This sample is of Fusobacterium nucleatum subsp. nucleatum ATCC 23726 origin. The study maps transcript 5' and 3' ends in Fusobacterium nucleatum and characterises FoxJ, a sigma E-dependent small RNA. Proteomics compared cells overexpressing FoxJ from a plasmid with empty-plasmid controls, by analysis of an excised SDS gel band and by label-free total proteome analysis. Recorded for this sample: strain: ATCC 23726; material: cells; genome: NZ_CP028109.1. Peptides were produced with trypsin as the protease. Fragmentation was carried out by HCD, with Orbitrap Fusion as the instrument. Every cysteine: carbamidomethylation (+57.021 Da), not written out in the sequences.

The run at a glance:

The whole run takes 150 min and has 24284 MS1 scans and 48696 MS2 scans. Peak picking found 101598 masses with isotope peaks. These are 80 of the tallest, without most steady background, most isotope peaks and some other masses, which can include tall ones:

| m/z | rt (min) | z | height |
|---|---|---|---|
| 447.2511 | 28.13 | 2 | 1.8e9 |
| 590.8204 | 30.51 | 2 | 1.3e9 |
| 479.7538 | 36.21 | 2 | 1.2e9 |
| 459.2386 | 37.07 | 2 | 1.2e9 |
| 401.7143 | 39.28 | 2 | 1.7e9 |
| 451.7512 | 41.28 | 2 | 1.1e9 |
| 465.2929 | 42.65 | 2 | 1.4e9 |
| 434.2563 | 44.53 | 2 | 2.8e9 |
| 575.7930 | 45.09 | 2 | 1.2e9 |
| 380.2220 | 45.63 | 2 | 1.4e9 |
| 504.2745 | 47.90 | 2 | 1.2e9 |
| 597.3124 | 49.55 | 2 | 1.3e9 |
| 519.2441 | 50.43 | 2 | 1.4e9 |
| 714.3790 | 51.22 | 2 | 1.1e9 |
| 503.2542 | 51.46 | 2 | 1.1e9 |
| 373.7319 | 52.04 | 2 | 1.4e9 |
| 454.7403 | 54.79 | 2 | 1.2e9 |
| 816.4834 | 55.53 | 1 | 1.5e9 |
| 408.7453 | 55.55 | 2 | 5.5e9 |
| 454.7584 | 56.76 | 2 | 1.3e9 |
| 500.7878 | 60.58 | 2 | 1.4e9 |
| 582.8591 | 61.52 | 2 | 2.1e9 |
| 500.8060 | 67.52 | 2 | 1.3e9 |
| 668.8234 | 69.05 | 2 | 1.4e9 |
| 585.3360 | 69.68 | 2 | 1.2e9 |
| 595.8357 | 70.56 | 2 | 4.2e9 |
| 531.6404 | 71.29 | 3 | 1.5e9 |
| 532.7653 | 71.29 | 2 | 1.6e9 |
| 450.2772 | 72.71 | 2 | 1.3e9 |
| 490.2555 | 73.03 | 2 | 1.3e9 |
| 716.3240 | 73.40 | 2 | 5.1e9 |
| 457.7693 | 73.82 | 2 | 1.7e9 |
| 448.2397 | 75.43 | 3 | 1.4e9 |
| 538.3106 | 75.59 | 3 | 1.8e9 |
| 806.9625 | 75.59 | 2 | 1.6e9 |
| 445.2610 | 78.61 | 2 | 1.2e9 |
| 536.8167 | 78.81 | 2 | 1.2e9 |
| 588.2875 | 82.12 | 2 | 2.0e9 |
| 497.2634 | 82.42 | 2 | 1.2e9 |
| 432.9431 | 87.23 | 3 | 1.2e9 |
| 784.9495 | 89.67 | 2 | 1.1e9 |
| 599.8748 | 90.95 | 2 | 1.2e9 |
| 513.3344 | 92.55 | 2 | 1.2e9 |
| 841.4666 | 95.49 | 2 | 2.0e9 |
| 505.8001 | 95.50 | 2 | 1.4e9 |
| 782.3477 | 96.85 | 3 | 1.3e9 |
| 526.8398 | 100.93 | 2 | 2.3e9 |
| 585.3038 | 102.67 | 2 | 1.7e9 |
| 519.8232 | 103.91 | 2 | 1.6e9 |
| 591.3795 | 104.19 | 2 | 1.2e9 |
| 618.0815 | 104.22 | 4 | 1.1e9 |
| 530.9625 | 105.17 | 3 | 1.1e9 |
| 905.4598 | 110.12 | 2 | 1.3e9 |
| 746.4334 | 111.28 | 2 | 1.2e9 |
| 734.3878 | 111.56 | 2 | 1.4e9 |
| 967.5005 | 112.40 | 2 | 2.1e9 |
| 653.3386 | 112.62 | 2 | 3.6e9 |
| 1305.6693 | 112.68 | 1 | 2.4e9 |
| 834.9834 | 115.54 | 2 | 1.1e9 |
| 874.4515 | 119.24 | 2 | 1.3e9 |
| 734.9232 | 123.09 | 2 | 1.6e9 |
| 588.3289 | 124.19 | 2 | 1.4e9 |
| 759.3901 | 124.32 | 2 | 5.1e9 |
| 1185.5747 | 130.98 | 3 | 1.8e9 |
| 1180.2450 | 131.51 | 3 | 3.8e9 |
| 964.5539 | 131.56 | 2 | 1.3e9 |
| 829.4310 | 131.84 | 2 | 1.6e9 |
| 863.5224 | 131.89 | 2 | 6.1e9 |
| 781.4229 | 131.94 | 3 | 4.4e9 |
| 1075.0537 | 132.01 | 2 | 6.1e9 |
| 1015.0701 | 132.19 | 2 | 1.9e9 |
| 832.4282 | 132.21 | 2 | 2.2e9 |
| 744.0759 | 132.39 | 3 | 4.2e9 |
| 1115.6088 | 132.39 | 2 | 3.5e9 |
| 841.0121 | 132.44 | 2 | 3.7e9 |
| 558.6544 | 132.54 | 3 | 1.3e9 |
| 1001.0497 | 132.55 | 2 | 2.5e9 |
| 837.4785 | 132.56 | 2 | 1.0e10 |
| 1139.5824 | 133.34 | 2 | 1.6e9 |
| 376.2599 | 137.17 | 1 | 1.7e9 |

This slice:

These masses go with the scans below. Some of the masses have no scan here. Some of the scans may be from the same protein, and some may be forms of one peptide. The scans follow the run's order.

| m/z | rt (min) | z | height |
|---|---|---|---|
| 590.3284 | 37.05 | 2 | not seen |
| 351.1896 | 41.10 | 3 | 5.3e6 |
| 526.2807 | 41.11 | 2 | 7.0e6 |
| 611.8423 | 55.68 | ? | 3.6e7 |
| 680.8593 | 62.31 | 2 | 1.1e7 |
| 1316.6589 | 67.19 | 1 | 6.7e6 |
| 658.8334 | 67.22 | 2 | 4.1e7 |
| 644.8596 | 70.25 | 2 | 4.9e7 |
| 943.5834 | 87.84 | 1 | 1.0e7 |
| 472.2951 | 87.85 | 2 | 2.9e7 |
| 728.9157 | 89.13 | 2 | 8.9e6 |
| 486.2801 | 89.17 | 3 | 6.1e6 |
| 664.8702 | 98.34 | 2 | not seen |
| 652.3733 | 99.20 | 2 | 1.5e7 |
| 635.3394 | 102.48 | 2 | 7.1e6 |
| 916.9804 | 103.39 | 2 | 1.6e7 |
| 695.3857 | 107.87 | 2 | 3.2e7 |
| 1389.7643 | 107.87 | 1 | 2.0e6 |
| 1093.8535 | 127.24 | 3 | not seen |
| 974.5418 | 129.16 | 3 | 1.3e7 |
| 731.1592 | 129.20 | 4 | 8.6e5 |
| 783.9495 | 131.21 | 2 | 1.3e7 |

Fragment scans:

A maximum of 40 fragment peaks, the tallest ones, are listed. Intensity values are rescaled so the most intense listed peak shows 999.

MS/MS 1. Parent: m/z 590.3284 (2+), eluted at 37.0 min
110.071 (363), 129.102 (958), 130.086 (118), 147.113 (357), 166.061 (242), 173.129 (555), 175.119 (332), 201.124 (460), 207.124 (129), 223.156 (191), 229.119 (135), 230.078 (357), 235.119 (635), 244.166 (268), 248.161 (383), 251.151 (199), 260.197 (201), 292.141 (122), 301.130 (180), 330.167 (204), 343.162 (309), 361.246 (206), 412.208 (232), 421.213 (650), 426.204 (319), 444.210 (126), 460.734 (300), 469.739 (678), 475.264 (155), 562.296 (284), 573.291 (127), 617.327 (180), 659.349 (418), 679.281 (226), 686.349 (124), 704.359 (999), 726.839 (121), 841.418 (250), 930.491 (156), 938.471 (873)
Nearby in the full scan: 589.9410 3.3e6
Fragment annotation:
175.119 → y1 +R
617.327 → y5
704.359 → y6 +S
841.418 → y7 +H
421.213 → y7++
938.471 → y8 +P
469.739 → y8++
686.349 → y6-H2O
412.208 → y7-H2O++
460.734 → y8-H2O++
330.167 → SLE internal
110.071 → immonium H
Interpretation: KIPHSLEAER
Confidence in the match: 99%
From: Replicative DNA helicase (dnaB, D5RCV0)

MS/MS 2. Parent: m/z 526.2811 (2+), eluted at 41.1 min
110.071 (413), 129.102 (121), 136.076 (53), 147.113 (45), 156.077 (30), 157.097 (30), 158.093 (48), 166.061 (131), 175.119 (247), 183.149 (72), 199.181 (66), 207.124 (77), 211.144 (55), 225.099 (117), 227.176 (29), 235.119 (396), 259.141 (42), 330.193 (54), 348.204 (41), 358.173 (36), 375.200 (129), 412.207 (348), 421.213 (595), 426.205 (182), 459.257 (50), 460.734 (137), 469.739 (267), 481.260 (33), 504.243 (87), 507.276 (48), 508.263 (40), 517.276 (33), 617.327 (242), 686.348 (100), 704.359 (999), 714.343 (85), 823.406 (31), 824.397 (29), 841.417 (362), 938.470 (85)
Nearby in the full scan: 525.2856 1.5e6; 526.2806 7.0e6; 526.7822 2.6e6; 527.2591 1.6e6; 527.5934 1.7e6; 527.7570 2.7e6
Against scan 1, this peptide measures about 128.09 Da lighter. The peaks in common include scan 1's y1, y5, y6, y7, y7++, y8 and y8++.
Fragment annotation:
175.119 → y1 +R
375.200 → y3 +AE
504.243 → y4 +E
617.327 → y5 +L
704.359 → y6 +S
841.417 → y7 +H
421.213 → y7++
938.470 → y8 +P
469.739 → y8++
211.144 → b2 +IP
348.204 → b3 +H
158.093 → y1-NH3
358.173 → y3-NH3
686.348 → y6-H2O
823.406 → y7-H2O
824.397 → y7-NH3
412.207 → y7-H2O++
460.734 → y8-H2O++
330.193 → b3-H2O
183.149 → a2
517.276 → precursor-H2O++
207.124 → PH-CO internal
225.099 → HS internal
235.119 → PH internal
110.071 → immonium H
Interpretation: IPHSLEAER
Confidence in the match: 99%
From: Replicative DNA helicase (dnaB, D5RCV0)

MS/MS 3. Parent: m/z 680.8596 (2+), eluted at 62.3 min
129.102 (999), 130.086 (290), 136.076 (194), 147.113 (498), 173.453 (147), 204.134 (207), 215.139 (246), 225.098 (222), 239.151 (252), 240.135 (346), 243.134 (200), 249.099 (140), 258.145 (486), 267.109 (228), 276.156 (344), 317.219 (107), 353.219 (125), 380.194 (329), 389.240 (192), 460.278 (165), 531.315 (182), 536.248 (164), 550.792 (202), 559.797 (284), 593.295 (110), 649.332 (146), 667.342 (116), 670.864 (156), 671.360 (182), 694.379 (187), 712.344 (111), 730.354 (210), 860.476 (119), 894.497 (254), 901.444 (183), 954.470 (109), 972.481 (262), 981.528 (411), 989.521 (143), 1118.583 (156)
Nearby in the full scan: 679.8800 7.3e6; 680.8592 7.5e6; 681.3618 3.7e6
Fragment annotation:
147.113 → y1 +K
276.156 → y2 +E
389.240 → y3 +I
460.278 → y4 +A
531.315 → y5 +A
694.379 → y6 +Y
894.497 → y8 +SI
981.528 → y9 +S
1118.583 → y10 +H
559.797 → y10++
243.134 → b2 +IE
380.194 → b3 +H
667.342 → b6 +SSI
901.444 → b8 +YA
972.481 → b9 +A
129.102 → y1-H2O
130.086 → y1-NH3
258.145 → y2-H2O
550.792 → y10-H2O++
536.248 → b5-H2O
649.332 → b6-H2O
954.470 → b9-H2O
215.139 → a2
225.098 → HS internal
249.099 → EH-H2O internal
267.109 → EH internal
136.076 → immonium Y
Interpretation: IEHSSIYAAIEK
Confidence in the match: 99%
From: Replicative DNA helicase (dnaB, D5RCV0)

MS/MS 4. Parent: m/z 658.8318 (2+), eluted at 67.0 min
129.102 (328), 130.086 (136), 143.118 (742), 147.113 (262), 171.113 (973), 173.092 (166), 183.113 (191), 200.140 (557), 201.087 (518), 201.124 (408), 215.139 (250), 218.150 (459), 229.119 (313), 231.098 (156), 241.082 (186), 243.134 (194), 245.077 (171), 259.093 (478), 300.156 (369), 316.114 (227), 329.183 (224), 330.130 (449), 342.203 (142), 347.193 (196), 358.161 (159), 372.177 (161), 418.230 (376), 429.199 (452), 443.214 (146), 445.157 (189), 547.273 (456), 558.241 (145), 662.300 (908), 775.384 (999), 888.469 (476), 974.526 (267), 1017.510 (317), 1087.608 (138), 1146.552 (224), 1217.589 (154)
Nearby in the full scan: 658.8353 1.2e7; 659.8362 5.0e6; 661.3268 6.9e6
Fragment annotation:
147.113 → y1 +K
218.150 → y2 +A
347.193 → y3 +E
418.230 → y4 +A
547.273 → y5 +E
662.300 → y6 +D
775.384 → y7 +I
888.469 → y8 +I
1017.510 → y9 +E
1146.552 → y10 +E
1217.589 → y11 +A
171.113 → b2 +VA
300.156 → b3 +E
429.199 → b4 +E
129.102 → y1-H2O
130.086 → y1-NH3
200.140 → y2-H2O
201.124 → y2-NH3
329.183 → y3-H2O
143.118 → a2
173.092 → AE-CO internal
201.087 → AE internal
215.139 → EI-CO internal
229.119 → ID internal
231.098 → EE-CO internal
241.082 → EE-H2O internal
243.134 → EI internal
245.077 → DE internal
259.093 → EE internal
316.114 → DEA internal
330.130 → AEE internal
342.203 → IID internal
358.161 → IDE internal
372.177 → EEI internal
443.214 → AEEI internal
445.157 → DEAE internal
Interpretation: VAEEIIDEAEAK
Confidence in the match: 99%
From: Replicative DNA helicase (dnaB, D5RCV0)

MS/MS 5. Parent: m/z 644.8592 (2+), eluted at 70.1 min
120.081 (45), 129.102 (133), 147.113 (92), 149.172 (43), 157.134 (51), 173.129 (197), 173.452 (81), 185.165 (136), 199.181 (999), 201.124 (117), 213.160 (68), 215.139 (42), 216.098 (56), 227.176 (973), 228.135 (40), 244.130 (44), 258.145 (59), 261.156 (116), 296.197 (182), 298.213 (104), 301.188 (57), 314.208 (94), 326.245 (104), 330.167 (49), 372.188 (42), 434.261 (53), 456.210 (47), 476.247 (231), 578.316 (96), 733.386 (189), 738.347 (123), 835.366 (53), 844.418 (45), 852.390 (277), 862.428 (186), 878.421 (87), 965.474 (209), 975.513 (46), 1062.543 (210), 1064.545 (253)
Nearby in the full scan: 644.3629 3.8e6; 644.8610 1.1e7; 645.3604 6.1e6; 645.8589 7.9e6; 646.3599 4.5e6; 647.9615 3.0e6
Fragment annotation:
147.113 → y1 +K
261.156 → y2 +N
476.247 → y4 +SQ
733.386 → y7 +SGI
862.428 → y8 +E
975.513 → y9 +I
1062.543 → y10 +S
227.176 → b2 +LL
314.208 → b3 +S
129.102 → y1-H2O
244.130 → y2-NH3
372.188 → y3-NH3
844.418 → y8-H2O
296.197 → b3-H2O
199.181 → a2
173.129 → LS-CO internal
201.124 → LS internal
216.098 → SQ internal
258.145 → SGI internal
330.167 → SIE internal
Interpretation: LLSIESGISQNK
Confidence in the match: 99%
From: Replicative DNA helicase (dnaB, D5RCV0)

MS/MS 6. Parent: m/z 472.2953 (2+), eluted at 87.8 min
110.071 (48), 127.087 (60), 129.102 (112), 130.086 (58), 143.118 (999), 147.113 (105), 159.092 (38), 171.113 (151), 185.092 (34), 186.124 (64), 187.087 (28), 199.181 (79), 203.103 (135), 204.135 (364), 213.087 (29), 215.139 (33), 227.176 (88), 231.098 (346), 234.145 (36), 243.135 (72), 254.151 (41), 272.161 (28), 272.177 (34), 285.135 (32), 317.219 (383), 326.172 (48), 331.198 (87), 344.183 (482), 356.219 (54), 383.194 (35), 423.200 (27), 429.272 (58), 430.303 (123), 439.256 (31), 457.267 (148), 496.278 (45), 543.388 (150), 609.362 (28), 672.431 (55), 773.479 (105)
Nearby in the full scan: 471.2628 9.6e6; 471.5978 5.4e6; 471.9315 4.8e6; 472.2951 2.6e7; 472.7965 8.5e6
Fragment annotation:
147.113 → y1 +K
204.135 → y2 +G
317.219 → y3 +I
430.303 → y4 +I
543.388 → y5 +L
672.431 → y6 +E
773.479 → y7 +T
171.113 → b2 +GI
272.161 → b3 +T
129.102 → y1-H2O
130.086 → y1-NH3
186.124 → y2-H2O
254.151 → b3-H2O
383.194 → b4-H2O
496.278 → b5-H2O
609.362 → b6-H2O
143.118 → a2
199.181 → LI-CO internal
203.103 → TE-CO internal
213.087 → TE-H2O internal
215.139 → IT internal
227.176 → LI internal
231.098 → TE internal
243.135 → EL internal
326.172 → ITE-H2O internal
344.183 → ITE internal
356.219 → ELI internal
457.267 → ITEL internal
Interpretation: GITELIIGK
Confidence in the match: 99%
From: Replicative DNA helicase (dnaB, D5RCV0)

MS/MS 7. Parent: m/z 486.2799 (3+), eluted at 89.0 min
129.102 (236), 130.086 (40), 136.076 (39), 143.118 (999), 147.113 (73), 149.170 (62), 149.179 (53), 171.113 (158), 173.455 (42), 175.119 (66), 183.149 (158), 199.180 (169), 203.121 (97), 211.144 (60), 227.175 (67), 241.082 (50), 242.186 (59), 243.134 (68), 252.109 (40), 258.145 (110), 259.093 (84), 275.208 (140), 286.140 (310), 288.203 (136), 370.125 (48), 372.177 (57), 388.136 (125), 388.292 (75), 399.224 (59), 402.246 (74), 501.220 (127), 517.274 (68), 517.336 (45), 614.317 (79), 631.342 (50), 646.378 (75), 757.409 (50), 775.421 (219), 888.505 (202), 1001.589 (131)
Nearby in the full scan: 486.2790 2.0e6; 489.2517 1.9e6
Fragment annotation:
147.113 → y1 +K
275.208 → y2 +K
388.292 → y3 +I
517.336 → y4 +E
646.378 → y5 +E
775.421 → y6 +E
888.505 → y7 +I
1001.589 → y8 +L
171.113 → b2 +GI
286.140 → b3 +D
129.102 → y1-H2O
130.086 → y1-NH3
757.409 → y6-H2O
143.118 → a2
258.145 → a3
199.180 → IL-CO internal
227.175 → IL internal
241.082 → EE-H2O internal
242.186 → IK internal
243.134 → IE internal
259.093 → EE internal
370.125 → EEE-H2O internal
372.177 → IEE internal
388.136 → EEE internal
399.224 → IDGI internal
501.220 → IEEE internal
Interpretation: GIDGILIEEEIKK
Confidence in the match: 99%
From: Replicative DNA helicase (dnaB, D5RCV0)

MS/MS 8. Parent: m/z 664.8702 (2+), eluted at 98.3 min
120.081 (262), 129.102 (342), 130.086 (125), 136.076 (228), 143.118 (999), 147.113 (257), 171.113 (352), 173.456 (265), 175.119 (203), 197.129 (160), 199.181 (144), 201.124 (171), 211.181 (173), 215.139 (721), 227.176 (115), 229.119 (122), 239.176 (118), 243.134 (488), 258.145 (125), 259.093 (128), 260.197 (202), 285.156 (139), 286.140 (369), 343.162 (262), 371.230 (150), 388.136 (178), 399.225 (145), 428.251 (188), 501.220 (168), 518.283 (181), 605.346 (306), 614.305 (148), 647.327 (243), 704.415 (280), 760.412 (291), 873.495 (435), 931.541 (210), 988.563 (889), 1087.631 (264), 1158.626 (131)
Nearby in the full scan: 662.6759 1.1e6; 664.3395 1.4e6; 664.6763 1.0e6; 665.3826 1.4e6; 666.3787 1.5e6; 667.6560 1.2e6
Relative to scan 7, this peptide measures about 128.09 Da lighter. Recurring here: scan 7's b2, b3 and y1. Shifted by that mass: that scan's y3 to 260.197 (y2 here), y5 to 518.283 (y4 here), y6 to 647.327 (y5 here), y7 to 760.412 (y6 here), y8 to 873.495 (y7 here).
Fragment annotation:
147.113 → y1 +K
260.197 → y2 +I
518.283 → y4 +EE
647.327 → y5 +E
760.412 → y6 +I
873.495 → y7 +L
1158.626 → y10 +DGI
171.113 → b2 +GI
286.140 → b3 +D
343.162 → b4 +G
129.102 → y1-H2O
130.086 → y1-NH3
371.230 → y3-H2O
143.118 → a2
258.145 → a3
199.181 → IL-CO internal
201.124 → ID-CO internal
227.176 → IL internal
229.119 → ID internal
259.093 → EE internal
388.136 → EEE internal
501.220 → IEEE internal
Interpretation: GIDGILIEEEIK
Confidence in the match: 99%
From: Replicative DNA helicase (dnaB, D5RCV0)
Further peaks fit a co-eluting peptide: ELVGGGLVTVMVR, charge 2, m/z 665.38; its peaks: y1 175.119, b2 243.134, b4 399.225, y5 605.346, y6 704.415, y9 931.541, y10 988.563, y11 1087.631

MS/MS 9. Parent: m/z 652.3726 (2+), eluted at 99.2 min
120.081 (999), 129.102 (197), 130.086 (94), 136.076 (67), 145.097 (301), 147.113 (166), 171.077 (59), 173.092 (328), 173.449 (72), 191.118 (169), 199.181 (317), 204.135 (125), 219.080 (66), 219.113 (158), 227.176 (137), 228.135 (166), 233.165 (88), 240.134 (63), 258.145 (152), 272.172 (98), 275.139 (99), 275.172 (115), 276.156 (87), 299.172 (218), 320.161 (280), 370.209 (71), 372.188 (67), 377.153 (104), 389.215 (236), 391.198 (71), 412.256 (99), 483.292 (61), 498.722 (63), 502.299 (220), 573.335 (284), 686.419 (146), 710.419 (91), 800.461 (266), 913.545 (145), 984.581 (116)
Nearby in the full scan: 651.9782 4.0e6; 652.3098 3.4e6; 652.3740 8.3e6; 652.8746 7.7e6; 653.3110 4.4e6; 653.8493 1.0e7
Fragment annotation:
147.113 → y1 +K
204.135 → y2 +G
275.172 → y3 +A
389.215 → y4 +N
502.299 → y5 +L
573.335 → y6 +A
686.419 → y7 +L
800.461 → y8 +N
913.545 → y9 +L
984.581 → y10 +A
173.092 → b2 +TA
320.161 → b3 +F
391.198 → b4 +A
129.102 → y1-H2O
130.086 → y1-NH3
258.145 → y3-NH3
372.188 → y4-NH3
145.097 → a2
191.118 → AF-CO internal
219.113 → AF internal
228.135 → LN internal
299.172 → ALN internal
370.209 → ALNA internal
412.256 → ALNL internal
120.081 → immonium F
Interpretation: TAFALNLALNAGK
Confidence in the match: 99%
From: Replicative DNA helicase (dnaB, D5RCV0)

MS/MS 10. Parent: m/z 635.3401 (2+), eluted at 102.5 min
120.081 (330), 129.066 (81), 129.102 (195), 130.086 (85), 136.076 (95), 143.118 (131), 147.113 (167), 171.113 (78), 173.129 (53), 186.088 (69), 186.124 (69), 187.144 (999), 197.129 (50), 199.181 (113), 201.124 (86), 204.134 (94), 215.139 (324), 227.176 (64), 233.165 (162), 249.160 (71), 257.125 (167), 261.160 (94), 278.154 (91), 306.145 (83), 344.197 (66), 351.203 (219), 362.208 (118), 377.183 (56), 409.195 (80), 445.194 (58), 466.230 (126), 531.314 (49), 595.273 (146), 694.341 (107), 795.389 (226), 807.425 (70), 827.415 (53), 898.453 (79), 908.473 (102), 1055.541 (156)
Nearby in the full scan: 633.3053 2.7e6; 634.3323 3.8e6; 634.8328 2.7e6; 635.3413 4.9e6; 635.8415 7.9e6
Fragment annotation:
147.113 → y1 +K
204.134 → y2 +G
351.203 → y3 +F
466.230 → y4 +D
595.273 → y5 +E
694.341 → y6 +V
795.389 → y7 +T
908.473 → y8 +L
1055.541 → y9 +F
215.139 → b2 +TI
362.208 → b3 +F
129.102 → y1-H2O
130.086 → y1-NH3
186.124 → y2-H2O
197.129 → b2-H2O
344.197 → b3-H2O
187.144 → a2
173.129 → TV-CO internal
201.124 → TV internal
233.165 → IF-CO internal
261.160 → IF internal
445.194 → TVED internal
120.081 → immonium F
Interpretation: TIFLTVEDFGK
Confidence in the match: 99%
From: ATPase/histidine kinase/DNA gyrase B/HSP90 domain protein (HMPREF0397_1772, D5REY7)
Further peaks fit a co-eluting peptide: AGQLASFALMMK, charge 2, m/z 634.33; its peaks: b2 129.066, b3 257.125, y2 278.154, y3 409.195, y7 827.415, y8 898.453

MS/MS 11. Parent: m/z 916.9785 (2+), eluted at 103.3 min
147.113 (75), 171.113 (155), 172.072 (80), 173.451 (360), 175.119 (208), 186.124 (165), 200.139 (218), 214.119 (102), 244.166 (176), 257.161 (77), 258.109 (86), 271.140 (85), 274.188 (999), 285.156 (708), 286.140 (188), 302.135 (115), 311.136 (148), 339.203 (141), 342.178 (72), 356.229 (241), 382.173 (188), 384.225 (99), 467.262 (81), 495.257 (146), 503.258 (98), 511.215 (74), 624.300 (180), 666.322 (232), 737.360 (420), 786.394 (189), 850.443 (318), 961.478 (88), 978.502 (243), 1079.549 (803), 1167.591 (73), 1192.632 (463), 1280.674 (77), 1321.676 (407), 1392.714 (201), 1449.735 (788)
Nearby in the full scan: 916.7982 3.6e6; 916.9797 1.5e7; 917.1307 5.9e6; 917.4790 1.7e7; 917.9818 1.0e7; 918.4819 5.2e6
Fragment annotation:
175.119 → y1 +R
274.188 → y2 +V
503.258 → y4 +ND
666.322 → y5 +Y
737.360 → y6 +A
850.443 → y7 +L
978.502 → y8 +Q
1079.549 → y9 +T
1192.632 → y10 +I
1321.676 → y11 +E
1392.714 → y12 +A
1449.735 → y13 +G
171.113 → b2 +LG
285.156 → b3 +N
384.225 → b4 +V
961.478 → y8-NH3
495.257 → b6-NH3
624.300 → b7-NH3
257.161 → a3
356.229 → a4
172.072 → GN internal
186.124 → NV-CO internal
214.119 → NV internal
258.109 → GAE internal
271.140 → GNV internal
342.178 → NVGA internal
Interpretation: LGNVGAEITQLAYNDVR
Confidence in the match: 99%
From: Replicative DNA helicase (dnaB, D5RCV0)

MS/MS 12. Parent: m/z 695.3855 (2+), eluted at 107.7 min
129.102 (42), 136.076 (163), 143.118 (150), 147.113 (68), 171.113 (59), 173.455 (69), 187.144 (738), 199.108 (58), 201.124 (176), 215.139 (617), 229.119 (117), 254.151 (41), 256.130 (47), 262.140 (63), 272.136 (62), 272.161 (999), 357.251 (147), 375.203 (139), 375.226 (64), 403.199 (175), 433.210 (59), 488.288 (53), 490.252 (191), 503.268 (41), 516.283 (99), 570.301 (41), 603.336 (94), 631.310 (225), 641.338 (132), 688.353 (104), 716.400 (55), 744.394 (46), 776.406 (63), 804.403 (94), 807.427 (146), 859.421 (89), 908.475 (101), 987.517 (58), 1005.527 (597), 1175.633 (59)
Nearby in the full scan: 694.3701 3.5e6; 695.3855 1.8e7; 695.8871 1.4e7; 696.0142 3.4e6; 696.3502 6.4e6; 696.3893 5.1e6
Fragment annotation:
147.113 → y1 +K
262.140 → y2 +D
375.226 → y3 +L
490.252 → y4 +D
603.336 → y5 +I
807.427 → y7 +GF
908.475 → y8 +T
1005.527 → y9 +P
503.268 → y9++
1175.633 → y11 +GI
215.139 → b2 +TL
272.161 → b3 +G
129.102 → y1-H2O
987.517 → y9-H2O
254.151 → b3-H2O
187.144 → a2
143.118 → LG-CO internal
171.113 → LG internal
199.108 → PT internal
201.124 → ID-CO internal
229.119 → ID internal
256.130 → PTG internal
403.199 → PTGF internal
433.210 → GFID internal
516.283 → PTGFI internal
631.310 → PTGFID internal
Interpretation: TLGIPTGFIDLDK
Confidence in the match: 99%
From: Replicative DNA helicase (dnaB, D5RCV0)

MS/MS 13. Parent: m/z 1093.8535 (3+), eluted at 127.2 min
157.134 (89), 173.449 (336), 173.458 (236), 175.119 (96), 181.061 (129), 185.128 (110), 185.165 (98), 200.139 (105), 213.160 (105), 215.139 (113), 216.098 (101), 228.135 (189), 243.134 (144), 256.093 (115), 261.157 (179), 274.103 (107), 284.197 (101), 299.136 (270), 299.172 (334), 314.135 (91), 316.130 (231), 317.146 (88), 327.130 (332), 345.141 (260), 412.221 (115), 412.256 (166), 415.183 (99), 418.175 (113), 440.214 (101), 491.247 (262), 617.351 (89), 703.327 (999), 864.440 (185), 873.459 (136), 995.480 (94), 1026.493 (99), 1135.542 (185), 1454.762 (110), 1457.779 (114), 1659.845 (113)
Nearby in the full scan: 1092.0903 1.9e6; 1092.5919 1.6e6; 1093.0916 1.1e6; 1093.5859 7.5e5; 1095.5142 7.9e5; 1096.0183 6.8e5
Fragment annotation:
261.157 → y2 +NK
491.247 → y4 +TE
703.327 → y6 +PD
274.103 → b3 +ESG
345.141 → b4 +A
256.093 → b3-H2O
327.130 → b4-H2O
440.214 → b5-H2O
995.480 → b18-H2O++
317.146 → a4
216.098 → SGA internal
284.197 → IVA internal
314.135 → PDT internal
415.183 → DADI internal
Interpretation: ESGAIEQDADIVAFLYREEYYIPDTENK as its M+1 isotope
Confidence in the match: 60%
From: Replicative DNA helicase (dnaB, D5RCV0), if the peptide is right

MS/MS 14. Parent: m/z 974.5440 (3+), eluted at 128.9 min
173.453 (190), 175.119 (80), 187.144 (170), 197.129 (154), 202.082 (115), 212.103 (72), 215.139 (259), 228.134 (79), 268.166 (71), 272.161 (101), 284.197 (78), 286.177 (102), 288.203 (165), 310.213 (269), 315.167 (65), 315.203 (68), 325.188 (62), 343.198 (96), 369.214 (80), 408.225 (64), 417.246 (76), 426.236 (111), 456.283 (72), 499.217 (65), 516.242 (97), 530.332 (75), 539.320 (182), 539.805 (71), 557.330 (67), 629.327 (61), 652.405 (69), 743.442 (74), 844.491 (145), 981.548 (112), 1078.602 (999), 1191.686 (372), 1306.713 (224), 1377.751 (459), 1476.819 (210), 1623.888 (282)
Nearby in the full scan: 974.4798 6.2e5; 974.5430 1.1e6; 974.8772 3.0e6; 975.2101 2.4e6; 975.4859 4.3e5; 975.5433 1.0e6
Fragment annotation:
175.119 → y1 +R
288.203 → y2 +I
417.246 → y3 +E
530.332 → y4 +L
315.203 → y5++ +V
743.442 → y6 +N
844.491 → y7 +T
981.548 → y8 +H
1078.602 → y9 +P
539.805 → y9++
1191.686 → y10 +L
1306.713 → y11 +D
1377.751 → y12 +A
1476.819 → y13 +V
1623.888 → y14 +F
215.139 → b2 +LT
557.330 → b6
197.129 → b2-H2O
310.213 → b3-H2O
539.320 → b6-H2O
652.405 → b7-H2O
187.144 → a2
202.082 → SN internal
228.134 → NI internal
268.166 → TIA-H2O internal
272.161 → TGI internal
284.197 → GIL internal
286.177 → TIA internal
315.167 → LSN internal
343.198 → IATG internal
Interpretation: LTIATGILSNSNIFVADLPHTNVLEIR
Confidence in the match: 98%
From: Replicative DNA helicase (dnaB, D5RCV0)

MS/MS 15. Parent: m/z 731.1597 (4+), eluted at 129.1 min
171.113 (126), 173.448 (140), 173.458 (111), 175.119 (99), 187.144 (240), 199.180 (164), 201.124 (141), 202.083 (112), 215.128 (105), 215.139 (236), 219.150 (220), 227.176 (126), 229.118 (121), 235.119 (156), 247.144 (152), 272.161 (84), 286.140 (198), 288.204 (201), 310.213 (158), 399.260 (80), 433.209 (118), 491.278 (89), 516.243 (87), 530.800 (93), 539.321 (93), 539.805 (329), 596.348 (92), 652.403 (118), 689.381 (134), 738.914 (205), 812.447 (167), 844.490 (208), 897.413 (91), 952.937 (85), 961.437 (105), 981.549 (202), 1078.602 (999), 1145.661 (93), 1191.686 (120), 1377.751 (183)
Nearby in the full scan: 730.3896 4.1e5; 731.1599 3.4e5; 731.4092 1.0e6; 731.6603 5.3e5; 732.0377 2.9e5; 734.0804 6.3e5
The same neutral mass as scan 14, at another charge and at about the same time. Shared peaks include scan 14's y1, y2, y7, y8, y9, y9++, y10 and y12.
Fragment annotation:
175.119 → y1 +R
288.204 → y2 +I
844.490 → y7
981.549 → y8 +H
491.278 → y8++
1078.602 → y9 +P
539.805 → y9++
1191.686 → y10 +L
596.348 → y10++
1377.751 → y12 +AD
689.381 → y12++
738.914 → y13++ +V
812.447 → y14++ +F
215.139 → b2 +LT
399.260 → b4 +IA
530.800 → y9-H2O++
310.213 → b3-H2O
539.321 → b6-H2O
652.403 → b7-H2O
187.144 → a2
171.113 → GI internal
199.180 → IL-CO internal
201.124 → LS internal
202.083 → SN internal
219.150 → FV-CO internal
227.176 → IL internal
229.118 → DL internal
235.119 → PH internal
247.144 → FV internal
272.161 → TGI internal
286.140 → VAD internal
433.209 → FVAD internal
Interpretation: LTIATGILSNSNIFVADLPHTNVLEIR
Confidence in the match: 90%
From: Replicative DNA helicase (dnaB, D5RCV0)

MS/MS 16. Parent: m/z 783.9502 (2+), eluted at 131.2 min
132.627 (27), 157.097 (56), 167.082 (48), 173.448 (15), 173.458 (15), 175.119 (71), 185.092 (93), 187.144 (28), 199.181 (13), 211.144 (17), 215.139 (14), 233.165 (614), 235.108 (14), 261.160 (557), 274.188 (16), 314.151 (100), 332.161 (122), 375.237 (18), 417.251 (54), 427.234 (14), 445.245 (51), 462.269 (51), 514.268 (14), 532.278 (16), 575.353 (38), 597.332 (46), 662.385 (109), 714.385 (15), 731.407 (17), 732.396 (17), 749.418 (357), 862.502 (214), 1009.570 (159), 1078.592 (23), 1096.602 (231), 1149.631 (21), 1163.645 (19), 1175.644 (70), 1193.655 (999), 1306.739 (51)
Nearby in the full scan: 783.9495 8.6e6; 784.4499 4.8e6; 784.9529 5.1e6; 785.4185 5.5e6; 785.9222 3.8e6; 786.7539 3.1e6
Fragment annotation:
175.119 → y1 +R
274.188 → y2 +V
375.237 → y3 +T
462.269 → y4 +S
575.353 → y5 +L
662.385 → y6 +S
749.418 → y7 +S
862.502 → y8 +L
1009.570 → y9 +F
1096.602 → y10 +S
1193.655 → y11 +P
597.332 → y11++
1306.739 → y12 +I
261.160 → b2 +IF
445.245 → y4-NH3
731.407 → y7-H2O
732.396 → y7-NH3
1078.592 → y10-H2O
1175.644 → y11-H2O
233.165 → a2
157.097 → PS-CO internal
167.082 → PS-H2O internal
185.092 → PS internal
211.144 → IP internal
235.108 → SF internal
314.151 → PSF-H2O internal
332.161 → PSF internal
532.278 → PSFLS internal
Interpretation: IFIPSFLSSLSTVR
Confidence in the match: 99%
From: ATPase/histidine kinase/DNA gyrase B/HSP90 domain protein (HMPREF0397_1772, D5REY7)

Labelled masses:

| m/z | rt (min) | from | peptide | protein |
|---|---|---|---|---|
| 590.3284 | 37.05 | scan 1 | KIPHSLEAER | dnaB |
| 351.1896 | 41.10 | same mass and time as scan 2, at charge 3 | IPHSLEAER | dnaB |
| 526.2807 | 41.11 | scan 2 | IPHSLEAER | dnaB |
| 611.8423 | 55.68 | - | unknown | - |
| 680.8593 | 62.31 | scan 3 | IEHSSIYAAIEK | dnaB |
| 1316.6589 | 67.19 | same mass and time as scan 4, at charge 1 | VAEEIIDEAEAK | dnaB |
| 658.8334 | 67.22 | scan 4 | VAEEIIDEAEAK | dnaB |
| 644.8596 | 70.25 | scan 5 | LLSIESGISQNK | dnaB |
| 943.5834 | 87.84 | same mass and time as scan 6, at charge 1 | GITELIIGK | dnaB |
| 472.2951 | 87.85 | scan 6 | GITELIIGK | dnaB |
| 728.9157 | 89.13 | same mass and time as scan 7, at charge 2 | GIDGILIEEEIKK | dnaB |
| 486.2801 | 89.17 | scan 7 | GIDGILIEEEIKK | dnaB |
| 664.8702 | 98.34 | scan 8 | GIDGILIEEEIK | dnaB |
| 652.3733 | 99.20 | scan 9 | TAFALNLALNAGK | dnaB |
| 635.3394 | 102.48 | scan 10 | TIFLTVEDFGK | ATPase/histidine kinase/DNA gyrase B/HSP90 domain protein (D5REY7) |
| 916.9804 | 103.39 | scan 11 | LGNVGAEITQLAYNDVR | dnaB |
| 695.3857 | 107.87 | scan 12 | TLGIPTGFIDLDK | dnaB |
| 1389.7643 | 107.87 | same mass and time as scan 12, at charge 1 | TLGIPTGFIDLDK | dnaB |
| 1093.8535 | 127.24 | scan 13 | ESGAIEQDADIVAFLYREEYYIPDTENK as its M+1 isotope (uncertain) | dnaB, if the peptide is right |
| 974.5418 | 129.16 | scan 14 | LTIATGILSNSNIFVADLPHTNVLEIR | dnaB |
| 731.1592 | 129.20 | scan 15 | LTIATGILSNSNIFVADLPHTNVLEIR | dnaB |
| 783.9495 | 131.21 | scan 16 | IFIPSFLSSLSTVR | ATPase/histidine kinase/DNA gyrase B/HSP90 domain protein (D5REY7) |

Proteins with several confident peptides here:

- Scans 1, 2, 3, 4, 5, 6, 7, 8, 9, 11, 12, 14 and 15: 12 peptides of Replicative DNA helicase (dnaB, D5RCV0). These scans cover residues 8-17, 45-56, 63-75, 117-145, 182-194, 216-228, 249-260, 274-300 and 410-418 of its 446 residues. Scan 13 may belong here too.
- Scans 10 and 16: 2 peptides of ATPase/histidine kinase/DNA gyrase B/HSP90 domain protein (HMPREF0397_1772, D5REY7). These scans cover residues 13-26 and 79-89 of its 136 residues.